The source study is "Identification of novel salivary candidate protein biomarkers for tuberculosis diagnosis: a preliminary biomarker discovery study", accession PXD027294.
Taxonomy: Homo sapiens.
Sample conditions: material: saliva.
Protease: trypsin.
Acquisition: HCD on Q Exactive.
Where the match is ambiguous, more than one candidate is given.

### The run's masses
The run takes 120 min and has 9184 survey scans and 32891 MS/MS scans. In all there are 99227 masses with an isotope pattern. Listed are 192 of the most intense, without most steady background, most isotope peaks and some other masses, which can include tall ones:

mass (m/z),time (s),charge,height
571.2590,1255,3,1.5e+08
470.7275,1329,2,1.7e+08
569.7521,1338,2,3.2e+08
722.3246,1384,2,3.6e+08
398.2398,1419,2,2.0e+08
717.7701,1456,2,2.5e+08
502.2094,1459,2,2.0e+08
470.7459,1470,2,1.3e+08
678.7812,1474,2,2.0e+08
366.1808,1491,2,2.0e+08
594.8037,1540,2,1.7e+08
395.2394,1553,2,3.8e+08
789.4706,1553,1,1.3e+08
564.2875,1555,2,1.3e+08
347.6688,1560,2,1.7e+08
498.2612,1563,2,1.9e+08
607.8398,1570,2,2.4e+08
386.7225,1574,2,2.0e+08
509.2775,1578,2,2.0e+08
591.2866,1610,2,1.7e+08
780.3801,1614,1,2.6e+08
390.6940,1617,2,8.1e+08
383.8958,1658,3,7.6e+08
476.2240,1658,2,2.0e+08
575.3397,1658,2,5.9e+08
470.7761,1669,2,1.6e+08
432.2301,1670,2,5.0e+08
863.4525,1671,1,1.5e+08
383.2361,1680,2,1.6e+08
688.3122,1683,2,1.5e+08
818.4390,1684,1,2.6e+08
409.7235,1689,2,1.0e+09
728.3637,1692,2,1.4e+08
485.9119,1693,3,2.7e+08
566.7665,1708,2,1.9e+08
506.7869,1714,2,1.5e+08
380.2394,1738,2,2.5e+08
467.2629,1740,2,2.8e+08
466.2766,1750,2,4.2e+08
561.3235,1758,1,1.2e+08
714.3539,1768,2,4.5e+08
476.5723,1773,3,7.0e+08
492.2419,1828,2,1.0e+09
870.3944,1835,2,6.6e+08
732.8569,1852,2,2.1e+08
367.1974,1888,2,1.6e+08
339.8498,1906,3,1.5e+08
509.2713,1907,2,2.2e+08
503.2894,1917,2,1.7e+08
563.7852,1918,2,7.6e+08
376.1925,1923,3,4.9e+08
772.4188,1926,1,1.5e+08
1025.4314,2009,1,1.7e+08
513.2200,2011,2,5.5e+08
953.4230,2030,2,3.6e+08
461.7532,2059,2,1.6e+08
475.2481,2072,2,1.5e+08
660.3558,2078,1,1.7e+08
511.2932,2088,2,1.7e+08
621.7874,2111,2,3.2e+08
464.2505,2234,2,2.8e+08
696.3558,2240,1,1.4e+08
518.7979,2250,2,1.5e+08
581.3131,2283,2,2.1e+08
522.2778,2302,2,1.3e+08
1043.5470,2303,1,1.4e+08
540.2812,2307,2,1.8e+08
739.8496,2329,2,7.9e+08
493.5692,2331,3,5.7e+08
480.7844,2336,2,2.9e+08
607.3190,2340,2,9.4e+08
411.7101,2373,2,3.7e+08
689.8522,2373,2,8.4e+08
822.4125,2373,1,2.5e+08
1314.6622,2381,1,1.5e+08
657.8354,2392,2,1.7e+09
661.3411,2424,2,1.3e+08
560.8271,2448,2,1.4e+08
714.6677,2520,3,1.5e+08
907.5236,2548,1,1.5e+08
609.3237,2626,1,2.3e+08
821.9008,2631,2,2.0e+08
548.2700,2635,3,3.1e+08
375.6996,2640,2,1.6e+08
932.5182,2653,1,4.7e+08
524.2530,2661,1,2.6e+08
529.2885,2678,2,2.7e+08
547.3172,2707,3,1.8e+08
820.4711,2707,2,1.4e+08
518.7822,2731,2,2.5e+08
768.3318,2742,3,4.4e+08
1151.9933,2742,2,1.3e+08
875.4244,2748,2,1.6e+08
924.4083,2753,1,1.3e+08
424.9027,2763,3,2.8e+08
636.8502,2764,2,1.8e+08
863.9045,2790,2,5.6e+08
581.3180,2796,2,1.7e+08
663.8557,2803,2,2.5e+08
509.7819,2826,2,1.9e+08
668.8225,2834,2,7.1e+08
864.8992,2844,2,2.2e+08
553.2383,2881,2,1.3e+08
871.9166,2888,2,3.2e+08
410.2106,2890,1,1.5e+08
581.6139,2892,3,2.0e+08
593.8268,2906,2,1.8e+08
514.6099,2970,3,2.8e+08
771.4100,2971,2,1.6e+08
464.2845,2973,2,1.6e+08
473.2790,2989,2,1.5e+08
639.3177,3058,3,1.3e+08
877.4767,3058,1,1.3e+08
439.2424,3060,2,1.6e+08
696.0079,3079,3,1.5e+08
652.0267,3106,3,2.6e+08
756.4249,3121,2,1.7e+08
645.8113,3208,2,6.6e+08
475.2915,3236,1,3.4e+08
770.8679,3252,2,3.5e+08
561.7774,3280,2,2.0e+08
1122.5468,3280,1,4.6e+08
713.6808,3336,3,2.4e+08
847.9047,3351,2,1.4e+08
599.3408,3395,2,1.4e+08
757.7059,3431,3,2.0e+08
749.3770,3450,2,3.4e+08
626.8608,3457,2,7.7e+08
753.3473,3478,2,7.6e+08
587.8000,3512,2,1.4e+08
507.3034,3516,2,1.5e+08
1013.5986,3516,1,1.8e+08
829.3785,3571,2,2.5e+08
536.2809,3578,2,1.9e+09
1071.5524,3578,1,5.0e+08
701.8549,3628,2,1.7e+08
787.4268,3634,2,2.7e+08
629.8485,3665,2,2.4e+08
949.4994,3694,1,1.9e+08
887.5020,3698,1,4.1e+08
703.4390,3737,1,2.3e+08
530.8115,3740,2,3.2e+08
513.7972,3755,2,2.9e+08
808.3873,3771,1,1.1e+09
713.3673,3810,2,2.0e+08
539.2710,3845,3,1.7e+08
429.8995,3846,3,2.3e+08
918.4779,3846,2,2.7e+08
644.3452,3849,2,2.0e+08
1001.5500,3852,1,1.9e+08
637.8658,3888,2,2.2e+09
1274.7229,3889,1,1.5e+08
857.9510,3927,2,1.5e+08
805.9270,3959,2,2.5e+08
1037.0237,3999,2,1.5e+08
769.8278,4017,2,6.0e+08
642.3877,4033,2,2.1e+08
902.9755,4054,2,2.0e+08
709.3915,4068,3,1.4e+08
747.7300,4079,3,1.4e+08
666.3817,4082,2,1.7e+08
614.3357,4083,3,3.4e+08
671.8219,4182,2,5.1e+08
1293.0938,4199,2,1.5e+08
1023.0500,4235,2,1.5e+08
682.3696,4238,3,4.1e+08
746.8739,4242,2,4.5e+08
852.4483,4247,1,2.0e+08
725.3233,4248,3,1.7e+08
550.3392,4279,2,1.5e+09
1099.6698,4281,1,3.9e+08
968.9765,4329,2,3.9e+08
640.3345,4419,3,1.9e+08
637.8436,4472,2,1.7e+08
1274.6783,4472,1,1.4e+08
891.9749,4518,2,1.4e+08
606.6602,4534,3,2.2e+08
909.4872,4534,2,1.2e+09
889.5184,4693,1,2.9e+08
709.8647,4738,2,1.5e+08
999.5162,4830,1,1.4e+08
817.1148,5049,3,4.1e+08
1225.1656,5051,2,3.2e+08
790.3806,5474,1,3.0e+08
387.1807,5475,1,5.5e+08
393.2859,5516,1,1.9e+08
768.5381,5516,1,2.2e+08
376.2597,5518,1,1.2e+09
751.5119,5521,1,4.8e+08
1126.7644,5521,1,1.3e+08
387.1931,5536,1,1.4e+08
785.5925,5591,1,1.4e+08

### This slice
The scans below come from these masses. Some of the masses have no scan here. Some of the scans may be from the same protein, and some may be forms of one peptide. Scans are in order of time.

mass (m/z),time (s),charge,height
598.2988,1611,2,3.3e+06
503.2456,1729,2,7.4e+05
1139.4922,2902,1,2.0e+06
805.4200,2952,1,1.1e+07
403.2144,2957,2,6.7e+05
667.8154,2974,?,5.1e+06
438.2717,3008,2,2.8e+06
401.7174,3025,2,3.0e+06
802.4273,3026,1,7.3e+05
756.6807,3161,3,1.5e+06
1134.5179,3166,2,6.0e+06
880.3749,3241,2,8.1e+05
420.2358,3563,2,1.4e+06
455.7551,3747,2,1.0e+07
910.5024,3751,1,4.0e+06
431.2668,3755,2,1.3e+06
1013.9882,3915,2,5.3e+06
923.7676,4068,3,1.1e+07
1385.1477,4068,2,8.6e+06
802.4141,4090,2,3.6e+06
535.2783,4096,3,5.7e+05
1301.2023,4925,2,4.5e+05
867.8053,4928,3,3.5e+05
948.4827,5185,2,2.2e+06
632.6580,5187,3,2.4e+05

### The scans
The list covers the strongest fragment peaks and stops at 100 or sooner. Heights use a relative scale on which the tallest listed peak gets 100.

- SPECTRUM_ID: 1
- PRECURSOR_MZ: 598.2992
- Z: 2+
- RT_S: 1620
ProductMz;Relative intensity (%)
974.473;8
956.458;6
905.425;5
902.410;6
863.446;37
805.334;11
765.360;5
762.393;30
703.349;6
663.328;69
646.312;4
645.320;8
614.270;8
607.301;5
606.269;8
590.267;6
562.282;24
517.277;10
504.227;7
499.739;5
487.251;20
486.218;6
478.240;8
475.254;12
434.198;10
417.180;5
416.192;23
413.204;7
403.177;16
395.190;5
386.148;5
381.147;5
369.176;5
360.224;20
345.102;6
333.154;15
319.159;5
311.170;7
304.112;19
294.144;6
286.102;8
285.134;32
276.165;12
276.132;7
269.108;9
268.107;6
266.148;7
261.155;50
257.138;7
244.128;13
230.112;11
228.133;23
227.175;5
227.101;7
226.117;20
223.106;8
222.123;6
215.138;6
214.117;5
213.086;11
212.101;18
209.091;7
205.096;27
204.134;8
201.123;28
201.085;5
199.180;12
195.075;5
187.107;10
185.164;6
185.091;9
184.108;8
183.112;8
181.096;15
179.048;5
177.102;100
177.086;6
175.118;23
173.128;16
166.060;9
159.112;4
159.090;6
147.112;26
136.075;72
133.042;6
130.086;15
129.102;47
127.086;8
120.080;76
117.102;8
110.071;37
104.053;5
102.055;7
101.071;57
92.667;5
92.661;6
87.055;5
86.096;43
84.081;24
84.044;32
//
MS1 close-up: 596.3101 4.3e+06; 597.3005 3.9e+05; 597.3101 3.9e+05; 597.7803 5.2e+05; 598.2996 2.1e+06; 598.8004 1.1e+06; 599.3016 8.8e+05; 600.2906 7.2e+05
Fragment assignments:
imm Q-NH3 84.044
imm K-NH3 84.081
imm N 87.055
imm Q 101.071
imm F 120.080
y1-H2O 129.102
y1-NH3 130.086
y1 147.112
a2 177.102
b2 205.096
y2-NH3 244.128
y2 261.155
int. TSD-H2O 286.102
int. TSD 304.112
b3 333.154
y3 360.224
b4-H2O 416.192
b4-NH3 417.180
b4 434.198
y4 475.254
y9-H2O^2 487.251
y5 562.282
y6-H2O 645.320
y6 663.328
y7 762.393
y8 863.446
y9-NH3 974.473
Best hit: GFQTVTSDVNK
Match probability: 99%
Close rivals: none close
Protein: Serpin B5 (SERPINB5, P36952)

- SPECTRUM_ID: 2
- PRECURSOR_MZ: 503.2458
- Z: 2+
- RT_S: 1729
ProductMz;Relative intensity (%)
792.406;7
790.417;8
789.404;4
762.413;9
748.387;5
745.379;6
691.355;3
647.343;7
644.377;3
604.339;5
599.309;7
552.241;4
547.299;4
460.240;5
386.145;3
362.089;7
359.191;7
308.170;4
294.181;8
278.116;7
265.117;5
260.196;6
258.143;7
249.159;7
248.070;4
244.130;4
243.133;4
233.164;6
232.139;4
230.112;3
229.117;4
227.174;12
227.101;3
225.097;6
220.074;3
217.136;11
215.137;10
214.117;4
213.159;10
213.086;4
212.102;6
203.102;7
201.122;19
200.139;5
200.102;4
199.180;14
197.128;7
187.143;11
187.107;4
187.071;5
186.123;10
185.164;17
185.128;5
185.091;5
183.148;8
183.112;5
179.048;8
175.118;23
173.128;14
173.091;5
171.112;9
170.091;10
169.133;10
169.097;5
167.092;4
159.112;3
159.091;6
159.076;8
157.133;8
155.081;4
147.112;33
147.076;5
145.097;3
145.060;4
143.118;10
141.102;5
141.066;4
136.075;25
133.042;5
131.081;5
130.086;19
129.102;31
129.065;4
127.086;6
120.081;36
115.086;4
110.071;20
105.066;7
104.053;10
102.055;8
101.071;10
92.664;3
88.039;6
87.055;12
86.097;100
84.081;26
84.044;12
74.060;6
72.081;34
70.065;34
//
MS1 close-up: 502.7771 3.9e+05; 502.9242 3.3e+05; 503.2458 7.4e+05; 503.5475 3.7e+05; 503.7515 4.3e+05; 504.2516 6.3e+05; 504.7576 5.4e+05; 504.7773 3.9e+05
Fragment assignments: no ion series assigned
Best hit: unassigned

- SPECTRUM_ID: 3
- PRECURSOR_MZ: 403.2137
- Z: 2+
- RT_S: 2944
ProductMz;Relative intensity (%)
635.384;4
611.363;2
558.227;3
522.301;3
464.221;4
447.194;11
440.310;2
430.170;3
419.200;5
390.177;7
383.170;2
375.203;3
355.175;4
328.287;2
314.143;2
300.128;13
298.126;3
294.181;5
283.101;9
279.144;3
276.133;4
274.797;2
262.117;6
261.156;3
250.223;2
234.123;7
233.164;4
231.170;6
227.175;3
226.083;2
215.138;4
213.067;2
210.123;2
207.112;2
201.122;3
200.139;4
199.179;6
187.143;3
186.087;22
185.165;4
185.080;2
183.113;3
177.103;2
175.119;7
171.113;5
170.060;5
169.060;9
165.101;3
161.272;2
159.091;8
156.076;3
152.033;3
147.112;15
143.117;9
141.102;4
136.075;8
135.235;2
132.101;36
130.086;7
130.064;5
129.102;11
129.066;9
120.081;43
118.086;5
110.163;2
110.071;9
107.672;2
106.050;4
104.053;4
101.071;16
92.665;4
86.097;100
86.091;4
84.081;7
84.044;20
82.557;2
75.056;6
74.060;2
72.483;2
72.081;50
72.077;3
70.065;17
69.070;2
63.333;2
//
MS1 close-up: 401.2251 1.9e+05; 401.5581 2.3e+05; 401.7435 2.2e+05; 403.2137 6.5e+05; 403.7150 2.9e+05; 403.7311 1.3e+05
Fragment assignments:
imm V 72.081
imm Q-NH3 84.044
imm L/I 86.097
imm Q 101.071
imm F 120.081
y1 132.101
b2-NH3 169.060
b2 186.087
y2 231.170
int. NF-CO 234.123
int. NF 262.117
int. FQ 276.133
b3-NH3 283.101
b3 300.128
int. FQV 375.203
int. QNF 390.177
a4 419.200
b4-NH3 430.170
b4 447.194
b5-NH3 558.227
Best hit: GQNFQVL
Match probability: 90%
Close rivals: none close
Protein: Protein-glutamine gamma-glutamyltransferase E (TGM3, Q08188)

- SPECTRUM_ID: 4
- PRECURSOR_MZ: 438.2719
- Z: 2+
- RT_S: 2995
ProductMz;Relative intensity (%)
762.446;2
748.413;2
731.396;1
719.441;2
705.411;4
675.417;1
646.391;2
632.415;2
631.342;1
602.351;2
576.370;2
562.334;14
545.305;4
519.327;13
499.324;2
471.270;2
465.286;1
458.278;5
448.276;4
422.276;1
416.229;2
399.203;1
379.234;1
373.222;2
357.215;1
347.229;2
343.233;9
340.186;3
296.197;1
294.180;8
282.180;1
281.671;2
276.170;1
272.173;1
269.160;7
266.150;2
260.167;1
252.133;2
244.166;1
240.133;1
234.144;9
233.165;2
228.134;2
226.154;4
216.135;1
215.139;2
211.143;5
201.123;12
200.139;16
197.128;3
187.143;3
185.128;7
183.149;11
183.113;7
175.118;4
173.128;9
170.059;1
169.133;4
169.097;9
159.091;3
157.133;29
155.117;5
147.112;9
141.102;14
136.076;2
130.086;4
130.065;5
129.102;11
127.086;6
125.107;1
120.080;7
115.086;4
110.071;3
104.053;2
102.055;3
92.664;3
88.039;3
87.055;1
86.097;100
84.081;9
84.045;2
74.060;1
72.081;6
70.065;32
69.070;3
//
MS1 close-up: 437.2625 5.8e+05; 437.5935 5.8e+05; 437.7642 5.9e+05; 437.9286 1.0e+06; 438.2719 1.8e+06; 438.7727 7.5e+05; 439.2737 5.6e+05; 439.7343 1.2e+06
Fragment assignments:
imm P 70.065
imm K-NH3 84.081
imm L/I 86.097
imm F 120.080
y1-H2O 129.102
y1-NH3 130.086
y1 147.112
a2 173.128
b2-H2O 183.113
int. IP-CO 183.149
b2 201.123
int. IP 211.143
int. PK[Carbamyl] 269.160
y2-H2O 276.170
y4^2 281.671
y2 294.180
b3-H2O 296.197
int. PK[Carbamyl]F 416.229
y3 465.286
y4-NH3 545.305
y4 562.334
y5 675.417
y6 762.446
Best hit: LSIPK[Carbamyl]FK
Match probability: 90%
Close rivals: none close
Protein: Serpin B5 (SERPINB5, P36952)

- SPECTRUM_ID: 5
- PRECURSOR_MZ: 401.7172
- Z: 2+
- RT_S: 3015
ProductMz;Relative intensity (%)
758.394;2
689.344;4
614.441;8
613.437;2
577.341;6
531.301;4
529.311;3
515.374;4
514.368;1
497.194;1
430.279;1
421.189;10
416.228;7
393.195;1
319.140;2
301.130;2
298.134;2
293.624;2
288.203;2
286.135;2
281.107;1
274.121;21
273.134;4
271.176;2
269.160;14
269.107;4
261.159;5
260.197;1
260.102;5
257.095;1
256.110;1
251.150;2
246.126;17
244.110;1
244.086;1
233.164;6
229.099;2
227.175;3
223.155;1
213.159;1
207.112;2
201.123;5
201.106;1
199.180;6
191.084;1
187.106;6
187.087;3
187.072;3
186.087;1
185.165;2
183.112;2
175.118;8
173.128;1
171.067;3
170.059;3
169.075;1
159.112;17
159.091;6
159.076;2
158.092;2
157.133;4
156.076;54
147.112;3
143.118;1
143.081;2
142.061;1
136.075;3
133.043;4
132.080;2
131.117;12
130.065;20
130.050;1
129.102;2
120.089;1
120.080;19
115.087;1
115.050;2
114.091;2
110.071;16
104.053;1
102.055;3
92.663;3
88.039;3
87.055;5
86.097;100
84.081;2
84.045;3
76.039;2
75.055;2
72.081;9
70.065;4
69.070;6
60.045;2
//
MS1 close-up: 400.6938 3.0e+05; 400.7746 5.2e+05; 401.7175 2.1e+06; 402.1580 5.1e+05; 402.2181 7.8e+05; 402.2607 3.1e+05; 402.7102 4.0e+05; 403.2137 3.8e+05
Fragment assignments:
imm S 60.045
imm P 70.065
imm L/I 86.097
imm C(cam) 133.043
y1-NH3 158.092
y1 175.118
a2 246.126
b2-H2O 256.110
b2 274.121
y4 416.228
y5 529.311
y6 689.344
Best hit: LC[Carbamidomethyl]LPGSR
Match probability: 95%
Close rivals: none close
Protein: Isoform 2 of Coiled-coil domain-containing protein 122 (CCDC122, Q5T0U0-2) (or a close relative)

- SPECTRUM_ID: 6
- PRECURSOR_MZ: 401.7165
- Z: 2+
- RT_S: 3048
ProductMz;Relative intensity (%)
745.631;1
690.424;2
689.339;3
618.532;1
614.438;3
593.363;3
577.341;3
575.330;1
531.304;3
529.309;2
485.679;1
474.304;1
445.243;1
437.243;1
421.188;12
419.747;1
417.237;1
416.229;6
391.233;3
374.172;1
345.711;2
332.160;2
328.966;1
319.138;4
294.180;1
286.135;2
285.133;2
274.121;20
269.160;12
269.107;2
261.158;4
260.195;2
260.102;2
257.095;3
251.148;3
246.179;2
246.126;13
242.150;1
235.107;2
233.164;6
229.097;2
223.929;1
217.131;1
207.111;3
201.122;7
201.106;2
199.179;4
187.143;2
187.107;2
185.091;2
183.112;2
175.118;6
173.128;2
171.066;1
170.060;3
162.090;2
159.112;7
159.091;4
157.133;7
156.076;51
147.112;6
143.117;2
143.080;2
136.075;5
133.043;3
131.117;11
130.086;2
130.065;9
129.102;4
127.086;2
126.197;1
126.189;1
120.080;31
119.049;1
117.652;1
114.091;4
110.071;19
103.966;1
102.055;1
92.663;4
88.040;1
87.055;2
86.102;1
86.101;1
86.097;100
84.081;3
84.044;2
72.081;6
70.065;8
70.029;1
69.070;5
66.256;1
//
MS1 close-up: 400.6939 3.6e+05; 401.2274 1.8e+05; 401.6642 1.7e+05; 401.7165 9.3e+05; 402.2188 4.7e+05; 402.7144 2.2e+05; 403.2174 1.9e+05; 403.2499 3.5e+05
The same precursor as scan 5. Shared peaks include that scan's b2, y1, y4, y5 and y6.
Fragment assignments:
imm P 70.065
imm L/I 86.097
imm C(cam) 133.043
y1 175.118
a2 246.126
b2 274.121
y4 416.229
y5 529.309
y6 689.339
Best hit: LC[Carbamidomethyl]LPGSR
Match probability: 95%
Close rivals: none close
Protein: Isoform 2 of Coiled-coil domain-containing protein 122 (CCDC122, Q5T0U0-2) (or a close relative)

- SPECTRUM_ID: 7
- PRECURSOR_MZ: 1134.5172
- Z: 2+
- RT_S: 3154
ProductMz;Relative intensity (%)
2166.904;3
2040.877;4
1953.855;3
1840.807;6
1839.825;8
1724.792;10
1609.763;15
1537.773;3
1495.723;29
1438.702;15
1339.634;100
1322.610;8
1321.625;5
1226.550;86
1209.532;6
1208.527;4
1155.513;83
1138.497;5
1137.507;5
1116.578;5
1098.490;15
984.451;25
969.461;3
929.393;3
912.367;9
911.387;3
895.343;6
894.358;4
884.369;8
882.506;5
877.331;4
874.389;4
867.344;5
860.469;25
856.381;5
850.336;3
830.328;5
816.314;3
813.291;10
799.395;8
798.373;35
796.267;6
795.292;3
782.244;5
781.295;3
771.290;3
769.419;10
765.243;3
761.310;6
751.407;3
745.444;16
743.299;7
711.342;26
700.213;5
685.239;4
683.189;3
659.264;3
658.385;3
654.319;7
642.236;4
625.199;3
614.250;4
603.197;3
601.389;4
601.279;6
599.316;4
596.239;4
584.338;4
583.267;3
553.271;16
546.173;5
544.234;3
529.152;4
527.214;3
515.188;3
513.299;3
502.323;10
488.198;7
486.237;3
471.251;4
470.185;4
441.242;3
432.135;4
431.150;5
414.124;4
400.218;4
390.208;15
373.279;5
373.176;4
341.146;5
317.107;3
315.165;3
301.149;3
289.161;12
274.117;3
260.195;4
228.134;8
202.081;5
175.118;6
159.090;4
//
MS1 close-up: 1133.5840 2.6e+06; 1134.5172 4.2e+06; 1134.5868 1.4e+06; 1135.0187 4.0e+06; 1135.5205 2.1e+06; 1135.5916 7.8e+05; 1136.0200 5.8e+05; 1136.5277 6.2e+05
Fragment assignments:
imm W 159.090
y1 175.118
int. NS 202.081
b2 228.134
int. WS 274.117
y3 289.161
b3 315.165
int. SND 317.107
y4 390.208
int. NSND 431.150
int. SNDD 432.135
b5 544.234
y5 553.271
b6-NH3 642.236
y6 654.319
b6 659.264
y7 711.342
y8 798.373
b8-NH3 813.291
b8 830.328
b9-H2O 911.387
b9-NH3 912.367
b9 929.393
y9 984.451
y10 1098.490
y11-H2O 1137.507
y11-NH3 1138.497
y11 1155.513
y12-NH3 1209.532
y12 1226.550
y13-H2O 1321.625
y13-NH3 1322.610
y13 1339.634
y14 1438.702
y15 1495.723
y16 1609.763
y17 1724.792
y18 1839.825
y19 1953.855
y20 2040.877
Best hit: INSNDDNGVLAGNWSGTYTGGR
Match probability: 99%
Close rivals: none close
Protein: Protein-glutamine gamma-glutamyltransferase E (TGM3, Q08188)

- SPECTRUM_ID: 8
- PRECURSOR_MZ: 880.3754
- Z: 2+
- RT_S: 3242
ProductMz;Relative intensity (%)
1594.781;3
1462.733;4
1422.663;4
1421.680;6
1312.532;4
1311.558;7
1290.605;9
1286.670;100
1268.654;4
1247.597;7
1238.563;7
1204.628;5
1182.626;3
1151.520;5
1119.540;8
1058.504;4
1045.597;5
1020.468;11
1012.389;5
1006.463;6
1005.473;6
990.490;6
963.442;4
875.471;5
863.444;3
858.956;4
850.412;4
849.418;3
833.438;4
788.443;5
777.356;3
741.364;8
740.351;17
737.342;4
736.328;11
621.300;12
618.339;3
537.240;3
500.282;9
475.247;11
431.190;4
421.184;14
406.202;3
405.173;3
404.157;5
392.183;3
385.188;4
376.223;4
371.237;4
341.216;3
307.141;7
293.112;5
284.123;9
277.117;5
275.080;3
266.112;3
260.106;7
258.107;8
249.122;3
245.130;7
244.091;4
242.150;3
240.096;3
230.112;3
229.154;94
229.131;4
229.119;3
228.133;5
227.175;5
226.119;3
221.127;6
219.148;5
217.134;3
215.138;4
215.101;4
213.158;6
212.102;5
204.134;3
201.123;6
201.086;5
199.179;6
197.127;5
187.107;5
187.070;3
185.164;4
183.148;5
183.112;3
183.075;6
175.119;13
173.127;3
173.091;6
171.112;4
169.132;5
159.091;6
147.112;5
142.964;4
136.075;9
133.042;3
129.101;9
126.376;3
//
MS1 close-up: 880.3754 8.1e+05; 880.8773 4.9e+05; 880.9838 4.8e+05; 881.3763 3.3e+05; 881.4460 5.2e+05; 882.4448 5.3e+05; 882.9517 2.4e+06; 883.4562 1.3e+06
Fragment assignments:
y1-H2O 129.101
imm C(cam) 133.042
y1 147.112
a2 173.091
b2-H2O 183.075
b2 201.086
b3-H2O 284.123
y2 307.141
y3-NH3 404.157
y3 421.184
b4-H2O 431.190
y5 621.300
y6 736.328
y7 849.418
y8 963.442
y9 1020.468
y10 1151.520
y11 1311.558
Best hit: EATFC[Carbamidomethyl]MGNIDSINC[Carbamidomethyl]K
Match probability: 99%
Close rivals: none close
Protein: Serpin B5 (SERPINB5, P36952)

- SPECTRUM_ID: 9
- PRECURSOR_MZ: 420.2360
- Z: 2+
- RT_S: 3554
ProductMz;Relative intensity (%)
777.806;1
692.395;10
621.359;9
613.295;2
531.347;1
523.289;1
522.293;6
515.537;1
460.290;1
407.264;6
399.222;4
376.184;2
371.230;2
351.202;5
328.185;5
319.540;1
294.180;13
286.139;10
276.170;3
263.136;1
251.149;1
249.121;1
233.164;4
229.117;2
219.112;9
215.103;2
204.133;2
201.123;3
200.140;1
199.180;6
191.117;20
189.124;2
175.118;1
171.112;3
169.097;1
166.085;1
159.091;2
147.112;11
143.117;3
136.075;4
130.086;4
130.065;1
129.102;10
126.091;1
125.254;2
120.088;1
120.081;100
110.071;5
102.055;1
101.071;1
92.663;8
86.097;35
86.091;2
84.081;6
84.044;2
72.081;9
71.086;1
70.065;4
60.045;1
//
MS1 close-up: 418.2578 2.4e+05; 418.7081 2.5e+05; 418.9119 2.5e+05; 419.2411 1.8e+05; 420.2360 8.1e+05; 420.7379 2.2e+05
Fragment assignments:
imm V 72.081
imm K-NH3 84.081
imm L/I 86.097
imm F 120.081
y1-H2O 129.102
y1-NH3 130.086
int. AV-CO 143.117
y1 147.112
int. AV 171.112
a2 191.117
int. DL-CO 201.123
int. VD 215.103
b2 219.112
int. DL 229.117
y2-H2O 276.170
int. AVD 286.139
y2 294.180
int. VDL 328.185
int. DLF 376.184
int. AVDL 399.222
y3 407.264
y4 522.293
y5 621.359
y6 692.395
Best hit: FAVDLFK
Match probability: 99%
Close rivals: none close
Protein: Serpin B5 (SERPINB5, P36952)

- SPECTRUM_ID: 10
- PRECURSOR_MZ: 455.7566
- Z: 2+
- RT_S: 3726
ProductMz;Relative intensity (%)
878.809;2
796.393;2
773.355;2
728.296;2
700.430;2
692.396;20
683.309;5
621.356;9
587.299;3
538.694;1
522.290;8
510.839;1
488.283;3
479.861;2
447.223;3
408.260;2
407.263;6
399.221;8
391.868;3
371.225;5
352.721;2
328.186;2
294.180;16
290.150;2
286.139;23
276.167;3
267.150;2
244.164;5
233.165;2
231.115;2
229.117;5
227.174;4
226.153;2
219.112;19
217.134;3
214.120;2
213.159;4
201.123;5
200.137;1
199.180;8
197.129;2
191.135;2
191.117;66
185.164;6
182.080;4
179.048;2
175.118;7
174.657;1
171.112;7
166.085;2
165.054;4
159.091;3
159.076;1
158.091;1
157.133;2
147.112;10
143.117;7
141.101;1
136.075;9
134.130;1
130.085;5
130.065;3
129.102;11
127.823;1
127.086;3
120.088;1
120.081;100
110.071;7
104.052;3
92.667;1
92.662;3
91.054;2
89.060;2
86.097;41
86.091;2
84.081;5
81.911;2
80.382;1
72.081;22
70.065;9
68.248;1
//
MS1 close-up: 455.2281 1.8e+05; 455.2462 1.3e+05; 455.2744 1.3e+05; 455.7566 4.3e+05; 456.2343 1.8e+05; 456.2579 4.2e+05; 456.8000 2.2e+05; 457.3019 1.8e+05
Compared with scan 9, the neutral mass is about 71.04 Da heavier. Shared peaks include scan 9's y1, y2, y3, y4, y5 and y6. Shifted by that mass: scan 9's b2 to 290.150 (b3 here).
Fragment assignments:
imm V 72.081
imm K-NH3 84.081
imm L/I 86.097
imm F 120.081
y1-H2O 129.102
y1-NH3 130.085
int. AV-CO 143.117
y1 147.112
int. AV 171.112
a2 191.117
int. DL-CO 201.123
b2 219.112
int. DL 229.117
int. AVD 286.139
b3 290.150
y2 294.180
int. VDL 328.186
int. AVDL 399.221
y3 407.263
y4 522.290
y5 621.356
y6 692.396
Best hit: AFAVDLFK
Match probability: 99%
Close rivals: none close
Protein: Serpin B5 (SERPINB5, P36952)

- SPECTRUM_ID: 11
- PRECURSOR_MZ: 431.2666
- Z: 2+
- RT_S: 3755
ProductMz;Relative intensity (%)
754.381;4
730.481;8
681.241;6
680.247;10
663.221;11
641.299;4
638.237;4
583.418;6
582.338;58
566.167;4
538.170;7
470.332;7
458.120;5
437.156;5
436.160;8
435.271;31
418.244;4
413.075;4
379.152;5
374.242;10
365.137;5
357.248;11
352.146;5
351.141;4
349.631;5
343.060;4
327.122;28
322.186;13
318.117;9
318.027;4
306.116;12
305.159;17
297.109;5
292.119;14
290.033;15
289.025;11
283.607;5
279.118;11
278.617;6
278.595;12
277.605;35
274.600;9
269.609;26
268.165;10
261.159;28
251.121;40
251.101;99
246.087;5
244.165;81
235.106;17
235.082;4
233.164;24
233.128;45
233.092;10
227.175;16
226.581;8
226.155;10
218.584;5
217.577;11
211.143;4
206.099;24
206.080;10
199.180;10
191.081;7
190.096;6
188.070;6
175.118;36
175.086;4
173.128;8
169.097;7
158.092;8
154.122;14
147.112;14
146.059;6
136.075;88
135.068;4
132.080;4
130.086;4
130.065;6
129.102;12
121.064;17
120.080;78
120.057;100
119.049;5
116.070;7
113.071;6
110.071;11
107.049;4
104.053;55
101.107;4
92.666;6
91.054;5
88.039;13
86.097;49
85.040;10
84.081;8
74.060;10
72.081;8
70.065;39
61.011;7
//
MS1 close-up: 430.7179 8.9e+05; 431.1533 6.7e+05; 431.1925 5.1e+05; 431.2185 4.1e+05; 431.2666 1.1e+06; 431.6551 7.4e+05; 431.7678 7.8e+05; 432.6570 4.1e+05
Fragment assignments:
imm P 70.065
imm K-NH3 84.081
imm L/I 86.097
imm K 101.107
imm M 104.053
imm F 120.080
y1-H2O 129.102
y1-NH3 130.086
y1 147.112
y2-H2O 226.155
y2 244.165
a2 251.121
b2 279.118
y3 357.248
int. FIL 374.242
y4 470.332
y5 583.418
y6 730.481
Best hit: MFILLPK
Match probability: 90%
Close rivals: none close
Protein: Serpin B5 (SERPINB5, P36952)

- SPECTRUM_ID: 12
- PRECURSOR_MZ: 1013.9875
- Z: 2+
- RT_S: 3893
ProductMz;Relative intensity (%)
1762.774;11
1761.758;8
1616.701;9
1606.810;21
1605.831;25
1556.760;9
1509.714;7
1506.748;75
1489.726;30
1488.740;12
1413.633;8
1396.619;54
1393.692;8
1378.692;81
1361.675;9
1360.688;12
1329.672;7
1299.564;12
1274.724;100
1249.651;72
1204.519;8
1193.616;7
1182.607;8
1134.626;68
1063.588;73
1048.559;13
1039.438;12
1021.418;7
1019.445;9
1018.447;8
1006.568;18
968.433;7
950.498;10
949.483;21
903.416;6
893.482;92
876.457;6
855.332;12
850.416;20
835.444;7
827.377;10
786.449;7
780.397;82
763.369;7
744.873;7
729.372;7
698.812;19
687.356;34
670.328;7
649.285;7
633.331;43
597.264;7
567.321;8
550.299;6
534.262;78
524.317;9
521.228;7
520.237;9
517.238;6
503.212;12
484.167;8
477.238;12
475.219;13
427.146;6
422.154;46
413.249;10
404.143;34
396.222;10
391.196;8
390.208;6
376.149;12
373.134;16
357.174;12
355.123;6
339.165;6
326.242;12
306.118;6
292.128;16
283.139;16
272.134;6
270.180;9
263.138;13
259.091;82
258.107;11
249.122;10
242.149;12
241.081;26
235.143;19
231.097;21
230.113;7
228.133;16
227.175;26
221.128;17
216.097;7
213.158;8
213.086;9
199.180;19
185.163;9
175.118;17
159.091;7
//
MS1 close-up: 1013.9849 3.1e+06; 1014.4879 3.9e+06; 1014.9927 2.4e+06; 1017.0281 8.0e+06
Fragment assignments:
y1 175.118
int. II-CO 199.180
int. TN 216.097
int. II 227.175
int. VQ 228.133
int. QE-CO 230.113
a2 231.097
int. YV-CO 235.143
b2-H2O 241.081
int. AGI 242.149
int. QE 258.107
b2 259.091
int. YV 263.138
y2-NH3 272.134
int. VQE-H2O 339.165
int. QED-H2O 355.123
int. VQE 357.174
int. QED 373.134
y3 390.208
int. YVQ 391.196
b3-H2O 404.143
b3 422.154
y4 477.238
b4-H2O 503.212
y5-NH3 517.238
int. EYVQ 520.237
b4 521.228
y5 534.262
y6 633.331
b5 649.285
y14-H2O^2 744.873
y7-NH3 763.369
y7 780.397
y8-NH3 876.457
y8 893.482
y9 1006.568
b9 1021.418
y10 1063.588
y11 1134.626
y12 1249.651
y13-H2O 1360.688
y13-NH3 1361.675
y13 1378.692
y14-H2O 1488.740
y14-NH3 1489.726
y14 1506.748
y15 1605.831
Best hit: EEYVQEDAGIIFVGSTNR
Match probability: 99%
Close rivals: none close
Protein: Protein-glutamine gamma-glutamyltransferase E (TGM3, Q08188)

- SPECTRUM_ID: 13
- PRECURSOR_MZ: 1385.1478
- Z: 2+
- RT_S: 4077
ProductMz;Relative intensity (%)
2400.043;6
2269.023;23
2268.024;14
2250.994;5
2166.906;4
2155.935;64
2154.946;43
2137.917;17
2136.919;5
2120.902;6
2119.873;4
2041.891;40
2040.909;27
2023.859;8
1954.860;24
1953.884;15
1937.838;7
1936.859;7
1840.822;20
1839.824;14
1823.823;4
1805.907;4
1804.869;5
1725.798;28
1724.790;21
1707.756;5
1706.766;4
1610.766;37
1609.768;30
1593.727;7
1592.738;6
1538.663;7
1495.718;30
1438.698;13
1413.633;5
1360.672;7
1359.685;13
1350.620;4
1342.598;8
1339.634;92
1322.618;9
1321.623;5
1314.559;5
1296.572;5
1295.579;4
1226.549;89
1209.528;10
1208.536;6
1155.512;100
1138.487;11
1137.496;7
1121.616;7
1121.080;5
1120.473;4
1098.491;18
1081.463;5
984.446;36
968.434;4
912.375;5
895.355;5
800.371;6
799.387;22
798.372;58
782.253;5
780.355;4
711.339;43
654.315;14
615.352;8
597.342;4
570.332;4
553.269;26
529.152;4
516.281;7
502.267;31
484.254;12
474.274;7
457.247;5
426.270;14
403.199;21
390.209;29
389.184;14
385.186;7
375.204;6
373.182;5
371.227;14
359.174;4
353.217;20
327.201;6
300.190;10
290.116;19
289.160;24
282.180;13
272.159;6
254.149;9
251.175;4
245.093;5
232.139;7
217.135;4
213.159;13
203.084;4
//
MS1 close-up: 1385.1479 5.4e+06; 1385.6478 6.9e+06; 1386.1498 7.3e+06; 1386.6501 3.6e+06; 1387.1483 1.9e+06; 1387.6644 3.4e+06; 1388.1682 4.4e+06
Relative to scan 7, this peptide measures about 501.26 Da heavier. Recurring here: that scan's y12, y13, y14, y15, y16, y17, y18 and y20.
Fragment assignments:
int. AM 203.084
b2 213.159
y2 232.139
int. LSA-H2O 254.149
int. LSA 272.159
b3-H2O 282.180
y3 289.160
int. SAM 290.116
b3 300.190
b4-H2O 353.217
int. MIN 359.174
b4 371.227
y4-NH3 373.182
y4 390.209
int. LSAM 403.199
a5 474.274
b5-H2O 484.254
b5 502.267
y5 553.269
b6-H2O 597.342
b6 615.352
y6 654.315
y7 711.339
y8-H2O 780.355
y8 798.372
y19-H2O^2 968.434
y9 984.446
y10-NH3 1081.463
y10 1098.491
y11-H2O 1137.496
y11-NH3 1138.487
y11 1155.512
y12-H2O 1208.536
y12-NH3 1209.528
y12 1226.549
b13-NH3 1314.559
y13-H2O 1321.623
y13-NH3 1322.618
y13 1339.634
b14-NH3 1413.633
y14 1438.698
y15 1495.718
y16-NH3 1592.738
y16 1609.768
y16 isotope 1610.766
y17-H2O 1706.766
y17-NH3 1707.756
y17 1724.790
y17 isotope 1725.798
y18 1839.824
y18 isotope 1840.822
y20-NH3 2023.859
y20 2040.909
y21-H2O 2136.919
y21-NH3 2137.917
y21 2154.946
y21 isotope 2155.935
y22-NH3 2250.994
y22 2268.024
y22 isotope 2269.023
Best hit: VLSAMINSNDDNGVLAGNWSGTYTGGR
Match probability: 99%
Close rivals: none close
Protein: Protein-glutamine gamma-glutamyltransferase E (TGM3, Q08188)

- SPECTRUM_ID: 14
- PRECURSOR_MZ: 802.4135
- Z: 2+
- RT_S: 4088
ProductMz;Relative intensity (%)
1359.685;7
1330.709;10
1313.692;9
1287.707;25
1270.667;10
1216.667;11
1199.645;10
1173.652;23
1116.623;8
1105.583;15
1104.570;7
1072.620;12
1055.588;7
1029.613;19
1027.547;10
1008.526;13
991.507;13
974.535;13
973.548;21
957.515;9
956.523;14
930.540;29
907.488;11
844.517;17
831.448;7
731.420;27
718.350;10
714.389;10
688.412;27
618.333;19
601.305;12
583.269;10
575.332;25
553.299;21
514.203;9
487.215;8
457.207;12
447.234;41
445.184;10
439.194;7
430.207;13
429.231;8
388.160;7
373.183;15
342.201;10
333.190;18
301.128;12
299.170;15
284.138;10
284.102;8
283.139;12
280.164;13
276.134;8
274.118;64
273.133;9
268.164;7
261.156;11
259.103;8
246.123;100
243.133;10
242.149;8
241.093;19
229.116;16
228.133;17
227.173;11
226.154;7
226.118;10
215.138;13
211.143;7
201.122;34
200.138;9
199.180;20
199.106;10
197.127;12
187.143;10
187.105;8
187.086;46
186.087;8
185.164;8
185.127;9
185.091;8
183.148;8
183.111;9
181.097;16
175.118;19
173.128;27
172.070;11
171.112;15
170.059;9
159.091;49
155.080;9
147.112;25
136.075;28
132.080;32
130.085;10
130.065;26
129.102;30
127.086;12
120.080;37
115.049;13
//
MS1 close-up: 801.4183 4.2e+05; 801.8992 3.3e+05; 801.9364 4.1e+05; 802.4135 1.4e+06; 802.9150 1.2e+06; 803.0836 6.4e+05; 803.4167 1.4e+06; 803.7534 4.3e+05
Fragment assignments:
y1-H2O 129.102
y1-NH3 130.085
y1 147.112
imm W 159.091
int. NGS-H2O 241.093
a2 246.123
int. NGS 259.103
b2 274.118
y2 333.190
int. VEI 342.201
b3 388.160
int. SVEI 429.231
y3-NH3 430.207
b4 445.184
y3 447.234
b5-H2O 514.203
y4-NH3 601.305
y4 618.333
y5-NH3 714.389
y5 731.420
y7-NH3 956.523
y7 973.548
y8-NH3 1055.588
y8 1072.620
y10-NH3 1199.645
y10 1216.667
y11-NH3 1313.692
y11 1330.709
Best hit: SWNGSVEILK[Carbamyl]NWK
Match probability: 90%
Close rivals: none close
Protein: Protein-glutamine gamma-glutamyltransferase E (TGM3, Q08188)

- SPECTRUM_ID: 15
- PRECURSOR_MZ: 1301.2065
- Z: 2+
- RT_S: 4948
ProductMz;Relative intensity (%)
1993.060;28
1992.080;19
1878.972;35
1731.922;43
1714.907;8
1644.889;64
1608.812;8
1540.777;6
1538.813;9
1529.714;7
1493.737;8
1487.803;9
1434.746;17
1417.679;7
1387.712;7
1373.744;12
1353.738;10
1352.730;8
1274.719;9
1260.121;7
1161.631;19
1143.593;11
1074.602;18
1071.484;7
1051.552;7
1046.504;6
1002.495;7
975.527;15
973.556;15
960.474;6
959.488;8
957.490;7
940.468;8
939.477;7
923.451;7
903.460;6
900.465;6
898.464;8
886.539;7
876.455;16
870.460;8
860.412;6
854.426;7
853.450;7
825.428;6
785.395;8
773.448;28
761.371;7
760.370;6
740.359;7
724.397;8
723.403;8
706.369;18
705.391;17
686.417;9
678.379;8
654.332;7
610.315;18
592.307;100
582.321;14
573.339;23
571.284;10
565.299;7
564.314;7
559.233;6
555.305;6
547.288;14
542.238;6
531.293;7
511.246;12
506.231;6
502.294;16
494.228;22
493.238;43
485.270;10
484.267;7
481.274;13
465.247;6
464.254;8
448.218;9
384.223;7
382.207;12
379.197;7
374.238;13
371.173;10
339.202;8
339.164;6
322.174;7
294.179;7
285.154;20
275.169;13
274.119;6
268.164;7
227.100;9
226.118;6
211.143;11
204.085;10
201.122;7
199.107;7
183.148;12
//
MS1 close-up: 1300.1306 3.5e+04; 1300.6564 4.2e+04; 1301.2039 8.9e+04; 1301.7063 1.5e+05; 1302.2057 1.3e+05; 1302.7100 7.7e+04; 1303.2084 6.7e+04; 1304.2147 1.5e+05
Fragment assignments:
int. PL-CO 183.148
a2 199.107
y2-NH3 201.122
int. PL 211.143
b2 227.100
int. PLG 268.164
int. IC[Carbamidomethyl] 274.119
y3 275.169
int. LGN 285.154
b3-H2O 322.174
int. PIC[Carbamidomethyl] 371.173
y4 374.238
b4-H2O 379.197
int. PLGN 382.207
int. LGNV 384.223
int. PLGNV 481.274
y5-NH3 485.270
b5-H2O 493.238
b5-NH3 494.228
y5 502.294
b5 511.246
int. PIC[Carbamidomethyl]LS 571.284
y6 573.339
a6 582.321
b6-H2O 592.307
b6 610.315
y7 686.417
b7-H2O 705.391
b7-NH3 706.369
b7 723.403
y8 773.448
b8-NH3 853.450
b8 870.460
y9 886.539
b9-H2O 939.477
b9-NH3 940.468
b9 957.490
y10 973.556
y11 1074.602
y12 1161.631
y13 1274.719
y14 1434.746
y16 1644.889
y17-NH3 1714.907
y17 1731.922
y18 1878.972
y19 1992.080
Best hit: EPLGNVLFSPIC[Carbamidomethyl]LSTSLSLAQVGAK
Match probability: 99%
Close rivals: none close
Protein: Serpin B5 (SERPINB5, P36952)

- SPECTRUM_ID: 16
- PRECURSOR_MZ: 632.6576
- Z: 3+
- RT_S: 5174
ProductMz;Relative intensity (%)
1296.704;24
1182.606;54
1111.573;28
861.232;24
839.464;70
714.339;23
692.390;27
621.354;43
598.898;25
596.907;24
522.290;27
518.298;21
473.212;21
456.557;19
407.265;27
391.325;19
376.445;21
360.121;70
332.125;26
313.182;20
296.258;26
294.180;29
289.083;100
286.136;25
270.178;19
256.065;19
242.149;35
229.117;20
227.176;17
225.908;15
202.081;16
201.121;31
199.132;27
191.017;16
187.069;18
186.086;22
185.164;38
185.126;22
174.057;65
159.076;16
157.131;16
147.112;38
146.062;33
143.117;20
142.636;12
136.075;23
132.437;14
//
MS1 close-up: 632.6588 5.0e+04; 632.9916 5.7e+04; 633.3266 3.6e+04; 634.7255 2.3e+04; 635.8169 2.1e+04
Compared with scan 10, this peptide measures about 985.45 Da heavier. Shared peaks include scan 10's y1, y2, y3, y4, y5 and y6.
Fragment assignments:
a1 146.062
y1 147.112
int. AL-CO 157.131
int. SA 159.076
b1 174.057
int. AL 185.126
int. AN 186.086
int. DA 187.069
int. DL-CO 201.121
int. NS 202.081
int. DL 229.117
int. LQ 242.149
int. AVD 286.136
b2 289.083
y2 294.180
a3 332.125
b3 360.121
y3 407.265
b4 473.212
y4 522.290
y5 621.354
y6 692.390
b6 714.339
y7 839.464
y10 1111.573
y11 1182.606
Best hit: [Acetyl]-MDALQLANSAFAVDLFK
Match probability: 99%
Close rivals: none close
Protein: Serpin B5 (SERPINB5, P36952)

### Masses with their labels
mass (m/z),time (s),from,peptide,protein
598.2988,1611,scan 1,GFQTVTSDVNK,SERPINB5
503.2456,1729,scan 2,unknown,-
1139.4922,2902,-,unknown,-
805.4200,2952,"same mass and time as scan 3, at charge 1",GQNFQVL,TGM3
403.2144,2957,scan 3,GQNFQVL,TGM3
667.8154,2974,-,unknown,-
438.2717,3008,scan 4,LSIPK[Carbamyl]FK,SERPINB5
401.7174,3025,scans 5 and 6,LC[Carbamidomethyl]LPGSR,CCDC122 (or a close relative)
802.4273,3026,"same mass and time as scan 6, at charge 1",LC[Carbamidomethyl]LPGSR,CCDC122 (or a close relative)
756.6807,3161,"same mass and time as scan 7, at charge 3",INSNDDNGVLAGNWSGTYTGGR,TGM3
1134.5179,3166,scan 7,INSNDDNGVLAGNWSGTYTGGR,TGM3
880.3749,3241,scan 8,EATFC[Carbamidomethyl]MGNIDSINC[Carbamidomethyl]K,SERPINB5
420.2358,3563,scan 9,FAVDLFK,SERPINB5
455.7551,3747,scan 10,AFAVDLFK,SERPINB5
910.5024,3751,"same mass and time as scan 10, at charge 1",AFAVDLFK,SERPINB5
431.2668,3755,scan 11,MFILLPK,SERPINB5
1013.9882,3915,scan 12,EEYVQEDAGIIFVGSTNR,TGM3
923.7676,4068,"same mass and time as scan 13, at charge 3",VLSAMINSNDDNGVLAGNWSGTYTGGR,TGM3
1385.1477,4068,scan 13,VLSAMINSNDDNGVLAGNWSGTYTGGR,TGM3
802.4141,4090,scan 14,SWNGSVEILK[Carbamyl]NWK,TGM3
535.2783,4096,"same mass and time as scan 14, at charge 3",SWNGSVEILK[Carbamyl]NWK,TGM3
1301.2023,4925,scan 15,EPLGNVLFSPIC[Carbamidomethyl]LSTSLSLAQVGAK,SERPINB5
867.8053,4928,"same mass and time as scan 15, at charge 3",EPLGNVLFSPIC[Carbamidomethyl]LSTSLSLAQVGAK,SERPINB5
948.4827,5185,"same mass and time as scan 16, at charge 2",[Acetyl]-MDALQLANSAFAVDLFK,SERPINB5
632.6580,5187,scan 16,[Acetyl]-MDALQLANSAFAVDLFK,SERPINB5

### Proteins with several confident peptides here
- Scans 1, 4, 8, 9, 10, 11, 15 and 16: 8 peptides of Serpin B5 (SERPINB5, P36952). These scans cover residues 1-17, 23-47, 69-79, 201-215, 228-234 and 271-277 of its 375 residues.
- Scans 3, 7, 12, 13 and 14: 5 peptides of Protein-glutamine gamma-glutamyltransferase E (TGM3, Q08188). These scans cover residues 35-41, 153-170, 219-245 and 249-261 of its 693 residues.